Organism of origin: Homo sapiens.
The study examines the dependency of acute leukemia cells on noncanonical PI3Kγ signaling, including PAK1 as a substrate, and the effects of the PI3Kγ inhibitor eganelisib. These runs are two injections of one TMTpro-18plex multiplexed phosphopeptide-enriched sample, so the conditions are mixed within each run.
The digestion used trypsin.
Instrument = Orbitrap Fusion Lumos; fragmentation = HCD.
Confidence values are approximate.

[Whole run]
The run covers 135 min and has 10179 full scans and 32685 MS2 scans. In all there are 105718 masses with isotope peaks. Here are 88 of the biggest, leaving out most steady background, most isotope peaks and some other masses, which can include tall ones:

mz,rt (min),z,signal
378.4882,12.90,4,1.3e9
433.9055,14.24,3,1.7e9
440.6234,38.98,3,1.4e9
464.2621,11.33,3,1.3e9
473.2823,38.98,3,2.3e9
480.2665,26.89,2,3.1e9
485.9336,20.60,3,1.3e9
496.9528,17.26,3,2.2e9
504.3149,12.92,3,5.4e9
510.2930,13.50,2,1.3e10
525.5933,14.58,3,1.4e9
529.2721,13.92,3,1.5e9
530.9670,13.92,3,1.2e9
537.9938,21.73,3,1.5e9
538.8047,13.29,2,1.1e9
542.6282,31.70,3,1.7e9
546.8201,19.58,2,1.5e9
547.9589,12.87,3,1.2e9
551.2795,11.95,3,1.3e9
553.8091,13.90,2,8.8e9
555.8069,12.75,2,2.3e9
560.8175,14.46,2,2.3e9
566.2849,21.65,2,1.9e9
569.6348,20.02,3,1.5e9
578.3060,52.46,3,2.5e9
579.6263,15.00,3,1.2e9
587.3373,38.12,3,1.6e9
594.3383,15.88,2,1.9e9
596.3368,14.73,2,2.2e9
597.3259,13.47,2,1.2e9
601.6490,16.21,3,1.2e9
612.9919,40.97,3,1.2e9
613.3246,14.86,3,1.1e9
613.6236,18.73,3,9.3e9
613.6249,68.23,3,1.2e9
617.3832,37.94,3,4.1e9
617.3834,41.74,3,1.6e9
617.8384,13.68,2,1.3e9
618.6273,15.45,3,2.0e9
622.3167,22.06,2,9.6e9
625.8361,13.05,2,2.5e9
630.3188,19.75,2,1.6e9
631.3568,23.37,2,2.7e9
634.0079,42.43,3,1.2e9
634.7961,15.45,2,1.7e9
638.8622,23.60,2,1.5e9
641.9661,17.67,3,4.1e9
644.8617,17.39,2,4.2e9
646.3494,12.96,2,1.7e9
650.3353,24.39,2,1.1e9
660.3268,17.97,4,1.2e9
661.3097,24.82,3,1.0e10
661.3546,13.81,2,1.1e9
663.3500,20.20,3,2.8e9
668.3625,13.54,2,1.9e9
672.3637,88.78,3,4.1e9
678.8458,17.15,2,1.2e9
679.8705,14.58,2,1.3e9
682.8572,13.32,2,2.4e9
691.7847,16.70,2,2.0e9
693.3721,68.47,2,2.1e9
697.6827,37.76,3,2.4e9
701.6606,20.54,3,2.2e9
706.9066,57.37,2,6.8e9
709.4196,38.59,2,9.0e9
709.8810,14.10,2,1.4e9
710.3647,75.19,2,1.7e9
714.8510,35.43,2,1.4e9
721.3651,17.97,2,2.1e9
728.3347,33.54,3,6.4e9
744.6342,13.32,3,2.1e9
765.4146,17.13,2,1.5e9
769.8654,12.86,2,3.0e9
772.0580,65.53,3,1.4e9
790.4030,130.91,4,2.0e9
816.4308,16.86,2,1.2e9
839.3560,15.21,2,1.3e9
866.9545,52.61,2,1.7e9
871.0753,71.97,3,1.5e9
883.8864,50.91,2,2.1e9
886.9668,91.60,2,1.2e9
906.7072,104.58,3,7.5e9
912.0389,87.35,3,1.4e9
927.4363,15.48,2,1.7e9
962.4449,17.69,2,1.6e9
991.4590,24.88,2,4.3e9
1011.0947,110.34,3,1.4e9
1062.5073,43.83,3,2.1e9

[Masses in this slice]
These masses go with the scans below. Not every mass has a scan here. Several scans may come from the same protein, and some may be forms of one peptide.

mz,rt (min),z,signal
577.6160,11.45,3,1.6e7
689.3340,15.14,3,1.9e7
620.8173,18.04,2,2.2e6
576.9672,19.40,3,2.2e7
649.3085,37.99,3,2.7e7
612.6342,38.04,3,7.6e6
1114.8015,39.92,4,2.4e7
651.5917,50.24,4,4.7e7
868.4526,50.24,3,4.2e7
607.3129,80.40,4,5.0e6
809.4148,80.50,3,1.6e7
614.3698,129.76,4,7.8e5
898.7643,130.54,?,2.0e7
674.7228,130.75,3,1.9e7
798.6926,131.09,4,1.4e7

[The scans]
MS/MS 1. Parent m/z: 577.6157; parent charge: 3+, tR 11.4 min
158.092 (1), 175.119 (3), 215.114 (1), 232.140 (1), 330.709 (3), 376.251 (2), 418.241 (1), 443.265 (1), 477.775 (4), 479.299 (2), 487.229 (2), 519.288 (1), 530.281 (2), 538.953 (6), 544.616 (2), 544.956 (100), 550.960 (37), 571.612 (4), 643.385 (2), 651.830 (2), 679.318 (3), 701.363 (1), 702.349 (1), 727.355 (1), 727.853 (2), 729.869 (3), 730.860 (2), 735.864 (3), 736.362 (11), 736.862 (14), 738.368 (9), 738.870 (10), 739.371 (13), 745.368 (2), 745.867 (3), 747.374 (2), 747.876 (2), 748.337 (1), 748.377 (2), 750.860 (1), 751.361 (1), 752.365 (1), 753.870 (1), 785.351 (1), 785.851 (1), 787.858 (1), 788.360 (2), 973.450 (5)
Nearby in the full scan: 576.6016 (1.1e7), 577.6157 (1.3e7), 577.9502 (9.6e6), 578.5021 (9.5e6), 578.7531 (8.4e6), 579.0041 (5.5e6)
Possible peptides:
- (+304.21)-AQRPQS(+79.97)C(+57.02)TSVGR, confident, 99%
Explained peaks:
  175.119 y1
  232.140 y2
  418.241 y4
  519.288 y5
  679.318 y6
  376.251 b1
  330.709 b3++
  443.265 b5++
  158.092 y1-NH3
  215.114 y2-NH3
  748.337 y7-H3PO4
  973.450 y9-H3PO4
  487.229 y9-H3PO4++
  643.385 b3-NH3
  477.775 b6-H3PO4++
  651.830 b9-H3PO4++
  701.363 b10-H3PO4++
  729.869 b11-H3PO4++
  544.956 precursor-H3PO4+++
  571.612 precursor-H2O+++

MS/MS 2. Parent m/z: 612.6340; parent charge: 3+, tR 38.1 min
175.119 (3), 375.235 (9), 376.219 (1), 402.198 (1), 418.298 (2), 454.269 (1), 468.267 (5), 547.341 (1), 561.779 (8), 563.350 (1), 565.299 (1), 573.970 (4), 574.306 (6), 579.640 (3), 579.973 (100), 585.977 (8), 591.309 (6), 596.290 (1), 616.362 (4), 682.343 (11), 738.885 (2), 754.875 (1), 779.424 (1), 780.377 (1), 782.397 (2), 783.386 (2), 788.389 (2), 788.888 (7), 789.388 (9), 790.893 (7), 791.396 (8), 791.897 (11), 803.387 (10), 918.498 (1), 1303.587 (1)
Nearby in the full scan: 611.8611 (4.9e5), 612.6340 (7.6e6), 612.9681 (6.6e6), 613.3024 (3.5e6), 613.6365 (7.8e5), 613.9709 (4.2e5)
Possible peptides:
- (+304.21)-LES(+79.97)YRPDTDLSR, confident, 99%
Explained peaks:
  175.119 y1
  375.235 y3
  591.309 y5
  803.387 y7
  402.198 y7++
  561.779 y9++
  418.298 b1
  547.341 b2
  596.290 y10-H3PO4++
  616.362 b3-H3PO4
  779.424 b4-H3PO4
  468.267 b5-H3PO4++
  574.306 b7-H3PO4++
  682.343 b9-H3PO4++
  738.885 b10-H3PO4++
  782.397 b11-H3PO4++
  579.973 precursor-H3PO4+++

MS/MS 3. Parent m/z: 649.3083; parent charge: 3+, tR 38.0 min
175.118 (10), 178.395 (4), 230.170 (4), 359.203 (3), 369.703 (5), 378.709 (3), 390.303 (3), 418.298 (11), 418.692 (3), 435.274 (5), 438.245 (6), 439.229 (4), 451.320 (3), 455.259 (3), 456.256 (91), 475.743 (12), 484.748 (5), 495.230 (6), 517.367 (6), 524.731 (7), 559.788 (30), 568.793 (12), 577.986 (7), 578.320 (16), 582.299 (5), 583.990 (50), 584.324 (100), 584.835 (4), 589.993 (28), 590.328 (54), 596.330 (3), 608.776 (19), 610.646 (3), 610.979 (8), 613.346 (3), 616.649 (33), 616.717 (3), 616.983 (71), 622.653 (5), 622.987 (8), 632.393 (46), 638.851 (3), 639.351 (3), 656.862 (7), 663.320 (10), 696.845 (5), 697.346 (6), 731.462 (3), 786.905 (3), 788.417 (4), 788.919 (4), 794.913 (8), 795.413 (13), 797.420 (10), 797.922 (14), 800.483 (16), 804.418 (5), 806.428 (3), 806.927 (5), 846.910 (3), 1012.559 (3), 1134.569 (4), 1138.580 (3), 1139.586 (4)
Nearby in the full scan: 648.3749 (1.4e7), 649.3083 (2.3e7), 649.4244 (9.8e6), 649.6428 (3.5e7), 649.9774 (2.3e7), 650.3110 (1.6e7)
Possible peptides:
- (+304.21)-LVDVS(+79.97)PDRGS(+79.97)PPSR, confident, 99%
Explained peaks:
  175.118 y1
  359.203 y3
  456.256 y4
  418.692 y7++
  524.731 y9++
  418.298 b1
  517.367 b2
  632.393 b3
  731.462 b4
  438.245 y4-H2O
  439.229 y4-NH3
  582.299 y6-H3PO4
  369.703 y7-H3PO4++
  475.743 y9-H3PO4++
  608.776 y11-H3PO4++
  800.483 b5-H3PO4
  1012.559 b7-H3PO4
  584.835 b8-H3PO4++
  613.346 b9-H3PO4++
  696.845 b10-H3PO4++
  390.303 a1
  616.649 precursor-H3PO4+++
  616.983 precursor-H3PO4+++ isotope
  697.346 b10-H3PO4++ isotope

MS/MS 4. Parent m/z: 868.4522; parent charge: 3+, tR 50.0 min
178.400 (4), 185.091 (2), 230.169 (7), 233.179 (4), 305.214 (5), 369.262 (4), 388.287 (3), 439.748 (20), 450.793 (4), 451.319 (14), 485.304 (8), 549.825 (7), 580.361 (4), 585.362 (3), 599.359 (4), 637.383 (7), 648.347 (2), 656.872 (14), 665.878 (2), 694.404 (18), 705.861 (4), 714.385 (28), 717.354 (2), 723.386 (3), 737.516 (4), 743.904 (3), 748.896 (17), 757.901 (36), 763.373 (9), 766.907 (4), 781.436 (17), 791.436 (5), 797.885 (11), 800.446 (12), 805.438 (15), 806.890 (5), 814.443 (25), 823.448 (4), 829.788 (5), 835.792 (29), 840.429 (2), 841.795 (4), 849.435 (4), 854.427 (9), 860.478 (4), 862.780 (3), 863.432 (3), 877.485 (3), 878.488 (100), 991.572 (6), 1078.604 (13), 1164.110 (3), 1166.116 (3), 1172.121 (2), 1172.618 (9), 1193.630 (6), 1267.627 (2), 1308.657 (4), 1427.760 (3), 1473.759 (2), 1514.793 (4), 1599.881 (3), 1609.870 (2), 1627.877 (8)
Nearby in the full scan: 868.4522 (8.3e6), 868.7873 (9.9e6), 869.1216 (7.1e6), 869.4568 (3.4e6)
Possible peptides:
- (+304.21)-K(+304.21)YS(+79.97)EVDDSLPSGGEK(+304.21), confident, 99%
Explained peaks:
  451.319 y1
  580.361 y2
  637.383 y3
  694.404 y4
  781.436 y5
  878.488 y6
  439.748 y6++
  991.572 y7
  1078.604 y8
  1193.630 y9
  1308.657 y10
  737.516 b1
  369.262 b1++
  450.793 b2++
  648.347 b5++
  705.861 b6++
  763.373 b7++
  806.890 b8++
  863.432 b9++
  860.478 y6-H2O
  485.304 b3-H3PO4++
  549.825 b4-H3PO4++
  599.359 b5-H3PO4++
  656.872 b6-H3PO4++
  1427.760 b7-H3PO4
  714.385 b7-H3PO4++
  1514.793 b8-H3PO4
  757.901 b8-H3PO4++
  797.885 b8-H2O++
  1627.877 b9-H3PO4
  814.443 b9-H3PO4++
  854.427 b9-H2O++
  835.792 precursor-H3PO4+++
  862.780 precursor-NH3+++
  185.091 int. PS
  305.214 intact tag

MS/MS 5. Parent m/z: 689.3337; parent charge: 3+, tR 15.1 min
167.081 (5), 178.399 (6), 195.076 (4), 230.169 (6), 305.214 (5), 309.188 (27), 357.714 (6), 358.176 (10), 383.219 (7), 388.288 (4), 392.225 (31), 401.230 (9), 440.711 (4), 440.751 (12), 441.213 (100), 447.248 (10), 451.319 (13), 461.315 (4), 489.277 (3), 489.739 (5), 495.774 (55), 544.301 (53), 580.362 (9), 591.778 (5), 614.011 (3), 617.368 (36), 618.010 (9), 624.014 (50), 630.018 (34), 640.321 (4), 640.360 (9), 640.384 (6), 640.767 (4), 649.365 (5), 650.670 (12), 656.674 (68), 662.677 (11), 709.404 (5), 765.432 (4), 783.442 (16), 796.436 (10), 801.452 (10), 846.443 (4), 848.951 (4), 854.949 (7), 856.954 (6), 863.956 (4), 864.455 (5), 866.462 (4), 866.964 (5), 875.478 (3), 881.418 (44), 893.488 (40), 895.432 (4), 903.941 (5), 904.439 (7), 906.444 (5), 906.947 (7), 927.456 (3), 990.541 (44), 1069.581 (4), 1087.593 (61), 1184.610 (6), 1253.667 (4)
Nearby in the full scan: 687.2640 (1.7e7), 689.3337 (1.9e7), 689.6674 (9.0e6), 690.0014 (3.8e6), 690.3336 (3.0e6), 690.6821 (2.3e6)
Possible peptides:
- (+304.21)-RSS(+79.97)PS(+79.97)PPPSEEK(+304.21), likely, 80%
- (+304.21)-RS(+79.97)SPS(+79.97)PPPSEEK(+304.21), unlikely, 15%
The site of the modification is ambiguous.
Explained peaks, taking the likeliest candidate:
  451.319 y1
  580.362 y2
  709.404 y3
  796.436 y4
  893.488 y5
  447.248 y5++
  990.541 y6
  495.774 y6++
  1087.593 y7
  544.301 y7++
  461.315 b1
  358.176 b3++
  875.478 y5-H2O
  1069.581 y7-H2O
  1253.667 y9-H3PO4
  617.368 b3-H3PO4
  309.188 b3-H3PO4++
  357.714 b4-H3PO4++
  881.418 b5-H3PO4
  441.213 b5-H3PO4++
  489.739 b6-H3PO4++
  656.674 precursor-H3PO4+++
  305.214 intact tag

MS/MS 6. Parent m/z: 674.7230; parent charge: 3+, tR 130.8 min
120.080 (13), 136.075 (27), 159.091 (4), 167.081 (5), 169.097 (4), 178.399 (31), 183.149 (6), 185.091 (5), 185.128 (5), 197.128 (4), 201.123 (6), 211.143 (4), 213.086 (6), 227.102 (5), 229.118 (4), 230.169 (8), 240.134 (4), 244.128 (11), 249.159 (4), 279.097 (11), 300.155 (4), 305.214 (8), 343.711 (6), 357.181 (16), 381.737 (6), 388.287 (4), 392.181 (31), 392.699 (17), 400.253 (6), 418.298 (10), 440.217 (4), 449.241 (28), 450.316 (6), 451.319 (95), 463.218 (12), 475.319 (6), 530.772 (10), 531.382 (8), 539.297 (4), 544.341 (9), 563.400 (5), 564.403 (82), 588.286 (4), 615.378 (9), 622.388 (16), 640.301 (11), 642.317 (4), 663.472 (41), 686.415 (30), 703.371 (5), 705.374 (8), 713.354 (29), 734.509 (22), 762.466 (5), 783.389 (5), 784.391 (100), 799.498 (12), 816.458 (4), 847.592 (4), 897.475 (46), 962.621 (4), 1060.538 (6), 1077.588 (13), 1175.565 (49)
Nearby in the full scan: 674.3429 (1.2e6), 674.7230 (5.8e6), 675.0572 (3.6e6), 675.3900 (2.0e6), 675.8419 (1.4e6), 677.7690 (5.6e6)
Possible peptides:
- (+304.21)-GS(+79.97)LAALYDLAVLK(+304.21), confident, 98%
Explained peaks:
  451.319 y1
  564.403 y2
  663.472 y3
  734.509 y4
  847.592 y5
  962.621 y6
  642.317 b3
  713.354 b4
  784.391 b5
  897.475 b6
  1060.538 b7
  1175.565 b8
  544.341 b3-H3PO4
  615.378 b4-H3PO4
  686.415 b5-H3PO4
  799.498 b6-H3PO4
  1077.588 b8-H3PO4
  185.128 int. LA
  201.123 int. DL-CO
  229.118 int. DL
  279.097 int. YD
  300.155 int. DLA
  392.181 int. LYD
  463.218 int. ALYD
  136.075 Y immonium
  305.214 intact tag

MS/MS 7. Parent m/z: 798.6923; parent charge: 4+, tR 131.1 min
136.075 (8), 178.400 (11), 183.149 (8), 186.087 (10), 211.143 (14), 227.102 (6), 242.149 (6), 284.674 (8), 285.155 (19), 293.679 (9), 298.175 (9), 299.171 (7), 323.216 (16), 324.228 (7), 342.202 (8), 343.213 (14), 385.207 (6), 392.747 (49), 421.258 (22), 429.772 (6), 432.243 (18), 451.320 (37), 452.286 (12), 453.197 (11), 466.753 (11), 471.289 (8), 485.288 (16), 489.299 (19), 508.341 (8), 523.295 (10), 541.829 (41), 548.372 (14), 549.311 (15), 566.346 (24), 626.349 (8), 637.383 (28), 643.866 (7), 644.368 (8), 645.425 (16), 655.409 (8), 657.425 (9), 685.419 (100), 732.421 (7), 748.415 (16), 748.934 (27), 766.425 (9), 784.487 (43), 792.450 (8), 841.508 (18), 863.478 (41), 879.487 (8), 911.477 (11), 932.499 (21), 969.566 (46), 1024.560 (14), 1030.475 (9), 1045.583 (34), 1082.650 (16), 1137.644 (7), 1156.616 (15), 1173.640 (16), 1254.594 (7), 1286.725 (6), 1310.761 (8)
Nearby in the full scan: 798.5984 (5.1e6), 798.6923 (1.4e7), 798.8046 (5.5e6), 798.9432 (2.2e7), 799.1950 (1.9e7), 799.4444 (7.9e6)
Possible peptides:
- (+304.21)-PSPVVGQLIDLSSPLIQLS(+79.97)PEADK(+304.21), confident, 99%
Explained peaks:
  451.320 y1
  566.346 y2
  637.383 y3
  766.425 y4
  863.478 y5
  432.243 y5++
  1030.475 y6
  489.299 b2
  685.419 b4
  784.487 b5
  841.508 b6
  969.566 b7
  1082.650 b8
  1310.761 b10
  748.415 y4-H2O
  932.499 y6-H3PO4
  466.753 y6-H3PO4++
  1045.583 y7-H3PO4
  523.295 y7-H3PO4++
  1173.640 y8-H3PO4
  1254.594 y8-NH3
  1286.725 y9-H3PO4
  643.866 y9-H3PO4++
  748.934 y11-H3PO4++
  792.450 y12-H3PO4++
  471.289 b2-H2O
  657.425 a4
  183.149 int. PL-CO
  186.087 int. GQ
  211.143 int. PL
  227.102 int. PE
  242.149 int. QL
  285.155 int. VGQ
  298.175 int. SPL
  299.171 int. GQL
  324.228 int. PLI
  342.202 int. LID
  385.207 int. LSSP
  452.286 int. PLIQ
  644.368 y9-H3PO4++ isotope

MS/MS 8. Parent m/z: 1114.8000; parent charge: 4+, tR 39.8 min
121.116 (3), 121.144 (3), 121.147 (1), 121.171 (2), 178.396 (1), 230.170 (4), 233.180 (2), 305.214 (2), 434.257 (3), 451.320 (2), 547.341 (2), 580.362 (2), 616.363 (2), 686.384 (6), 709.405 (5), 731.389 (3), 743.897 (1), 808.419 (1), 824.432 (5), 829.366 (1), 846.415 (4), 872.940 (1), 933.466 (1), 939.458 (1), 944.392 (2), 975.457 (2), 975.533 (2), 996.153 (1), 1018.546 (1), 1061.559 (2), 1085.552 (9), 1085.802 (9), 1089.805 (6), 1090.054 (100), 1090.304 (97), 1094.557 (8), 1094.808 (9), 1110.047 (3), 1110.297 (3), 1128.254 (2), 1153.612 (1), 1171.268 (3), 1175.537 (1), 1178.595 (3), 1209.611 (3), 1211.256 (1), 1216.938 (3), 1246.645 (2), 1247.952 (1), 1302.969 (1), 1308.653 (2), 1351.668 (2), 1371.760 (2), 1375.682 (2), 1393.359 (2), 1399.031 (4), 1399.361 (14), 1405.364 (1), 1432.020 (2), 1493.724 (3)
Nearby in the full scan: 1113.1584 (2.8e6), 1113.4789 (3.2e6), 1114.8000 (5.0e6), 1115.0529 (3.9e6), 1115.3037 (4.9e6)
Possible peptides: unidentified

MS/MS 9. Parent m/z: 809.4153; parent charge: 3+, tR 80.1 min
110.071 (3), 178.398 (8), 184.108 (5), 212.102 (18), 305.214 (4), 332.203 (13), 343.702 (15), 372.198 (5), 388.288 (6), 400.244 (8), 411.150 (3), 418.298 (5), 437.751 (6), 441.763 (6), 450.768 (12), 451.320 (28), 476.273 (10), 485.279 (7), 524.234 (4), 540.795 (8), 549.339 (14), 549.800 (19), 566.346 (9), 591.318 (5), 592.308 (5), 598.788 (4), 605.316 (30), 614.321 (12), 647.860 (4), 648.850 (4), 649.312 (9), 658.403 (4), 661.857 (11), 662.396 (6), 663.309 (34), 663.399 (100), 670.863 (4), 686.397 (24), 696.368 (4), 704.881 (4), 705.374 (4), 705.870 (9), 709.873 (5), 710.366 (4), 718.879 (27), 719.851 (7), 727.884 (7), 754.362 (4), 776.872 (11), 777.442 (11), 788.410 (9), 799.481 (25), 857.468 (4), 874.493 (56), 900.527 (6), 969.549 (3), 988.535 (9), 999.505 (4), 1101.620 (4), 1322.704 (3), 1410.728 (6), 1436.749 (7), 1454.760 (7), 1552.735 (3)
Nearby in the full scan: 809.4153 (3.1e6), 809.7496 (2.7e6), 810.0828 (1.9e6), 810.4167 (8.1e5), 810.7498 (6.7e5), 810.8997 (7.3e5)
Possible peptides:
- (+304.21)-LMHLTS(+79.97)EELNPNPDK(+304.21), confident, 98%
Explained peaks:
  451.320 y1
  566.346 y2
  663.399 y3
  332.203 y3++
  777.442 y4
  874.493 y5
  437.751 y5++
  988.535 y6
  1101.620 y7
  418.298 b1
  549.339 b2
  686.397 b3
  343.702 b3++
  799.481 b4
  400.244 b4++
  900.527 b5
  450.768 b5++
  598.788 b7++
  663.309 b8++
  719.851 b9++
  1552.735 b10
  776.872 b10++
  857.468 y5-NH3
  441.763 b5-H2O++
  969.549 b6-H3PO4
  485.279 b6-H3PO4++
  549.800 b7-H3PO4++
  614.321 b8-H3PO4++
  670.863 b9-H3PO4++
  1454.760 b10-H3PO4
  727.884 b10-H3PO4++
  658.403 a3
  184.108 int. NP-CO
  212.102 int. NP
  110.071 H immonium
  305.214 intact tag

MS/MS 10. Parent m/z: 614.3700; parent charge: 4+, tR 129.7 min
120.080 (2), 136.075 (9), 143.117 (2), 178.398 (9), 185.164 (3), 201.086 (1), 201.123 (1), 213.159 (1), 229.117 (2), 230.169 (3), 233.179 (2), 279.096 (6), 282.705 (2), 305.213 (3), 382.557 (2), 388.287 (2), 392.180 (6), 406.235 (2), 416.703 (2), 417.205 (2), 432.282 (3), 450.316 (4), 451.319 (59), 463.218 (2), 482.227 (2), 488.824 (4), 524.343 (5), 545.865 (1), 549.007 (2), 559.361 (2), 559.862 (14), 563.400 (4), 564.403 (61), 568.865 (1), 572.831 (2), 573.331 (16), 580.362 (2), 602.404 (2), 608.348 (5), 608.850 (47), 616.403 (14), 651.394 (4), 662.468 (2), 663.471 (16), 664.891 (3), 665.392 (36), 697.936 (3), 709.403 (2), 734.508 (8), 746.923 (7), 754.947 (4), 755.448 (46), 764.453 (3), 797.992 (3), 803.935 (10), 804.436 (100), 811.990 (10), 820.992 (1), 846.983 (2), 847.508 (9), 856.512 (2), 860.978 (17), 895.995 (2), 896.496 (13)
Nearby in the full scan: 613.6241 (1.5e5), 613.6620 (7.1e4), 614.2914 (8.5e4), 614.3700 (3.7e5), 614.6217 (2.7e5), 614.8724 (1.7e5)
Compared with scan 6, this peptide measures about 432.30 Da heavier. Shared peaks include scan 6's y1, y2, y3 and y4.
Possible peptides:
- (+304.21)-K(+304.21)GS(+79.97)LAALYDLAVLK(+304.21), confident, 99%
Explained peaks:
  451.319 y1
  564.403 y2
  282.705 y2++
  663.471 y3
  734.508 y4
  573.331 b5++
  608.850 b6++
  665.392 b7++
  746.923 b8++
  804.436 b9++
  860.978 b10++
  896.496 b11++
  432.282 b3-H3PO4++
  488.824 b4-H3PO4++
  524.343 b5-H3PO4++
  559.862 b6-H3PO4++
  616.403 b7-H3PO4++
  697.936 b8-H3PO4++
  755.448 b9-H3PO4++
  811.990 b10-H3PO4++
  847.508 b11-H3PO4++
  185.164 int. VL-CO
  201.123 int. DL-CO
  213.159 int. VL
  229.117 int. DL
  279.096 int. YD
  392.180 int. LYD
  463.218 int. ALYD
  136.075 Y immonium
  305.213 intact tag

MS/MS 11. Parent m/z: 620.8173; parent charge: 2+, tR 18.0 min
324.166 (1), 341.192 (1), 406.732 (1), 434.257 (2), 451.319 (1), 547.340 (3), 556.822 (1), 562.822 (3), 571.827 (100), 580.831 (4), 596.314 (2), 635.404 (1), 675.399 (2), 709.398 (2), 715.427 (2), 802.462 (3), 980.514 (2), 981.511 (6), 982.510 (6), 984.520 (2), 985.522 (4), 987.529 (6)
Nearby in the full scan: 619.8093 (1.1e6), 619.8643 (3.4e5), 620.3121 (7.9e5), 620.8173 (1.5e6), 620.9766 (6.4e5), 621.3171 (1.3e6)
Possible peptides:
- (+304.21)-EIPASPS(+79.97)R, probable, 95%
Explained peaks:
  434.257 b1
  547.340 b2
  715.427 b4
  802.462 b5
  341.192 y3-H3PO4
  596.314 y6-H3PO4
  709.398 y7-H3PO4
  571.827 precursor-H3PO4++

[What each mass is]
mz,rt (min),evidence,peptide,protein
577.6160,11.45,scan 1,(+304.21)-AQRPQS(+79.97)C(+57.02)TSVGR,GTSE1
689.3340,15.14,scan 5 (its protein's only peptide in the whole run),(+304.21)-RSS(+79.97)PS(+79.97)PPPSEEK(+304.21) (site uncertain),SNX11 (rests on one peptide)
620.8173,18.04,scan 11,(+304.21)-EIPASPS(+79.97)R,GTSE1
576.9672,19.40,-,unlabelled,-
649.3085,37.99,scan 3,(+304.21)-LVDVS(+79.97)PDRGS(+79.97)PPSR,GTSE1
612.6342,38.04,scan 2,(+304.21)-LES(+79.97)YRPDTDLSR,CCNY
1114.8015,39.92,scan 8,unlabelled,-
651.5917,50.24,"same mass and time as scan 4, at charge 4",(+304.21)-K(+304.21)YS(+79.97)EVDDSLPSGGEK(+304.21),CTDSPL2
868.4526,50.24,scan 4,(+304.21)-K(+304.21)YS(+79.97)EVDDSLPSGGEK(+304.21),CTDSPL2
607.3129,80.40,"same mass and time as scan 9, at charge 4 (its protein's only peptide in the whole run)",(+304.21)-LMHLTS(+79.97)EELNPNPDK(+304.21),NUDCD1 (rests on one peptide)
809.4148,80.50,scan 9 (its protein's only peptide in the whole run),(+304.21)-LMHLTS(+79.97)EELNPNPDK(+304.21),NUDCD1 (rests on one peptide)
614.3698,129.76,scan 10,(+304.21)-K(+304.21)GS(+79.97)LAALYDLAVLK(+304.21),NFRKB
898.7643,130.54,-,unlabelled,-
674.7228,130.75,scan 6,(+304.21)-GS(+79.97)LAALYDLAVLK(+304.21),NFRKB
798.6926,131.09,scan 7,(+304.21)-PSPVVGQLIDLSSPLIQLS(+79.97)PEADK(+304.21),GTSE1

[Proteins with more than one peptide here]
- Scans 1, 3, 7 and 11: 4 peptides of G2 and S phase-expressed protein 1 (GTSE1, Q9NYZ3). These scans cover residues 258-265, 491-502, 590-603 and 706-729 of its 739 residues.
- Scans 6 and 10: 2 peptides of Nuclear factor related to kappa-B-binding protein (NFRKB, Q6P4R8). These scans cover residues 296-309 of its 1299 residues.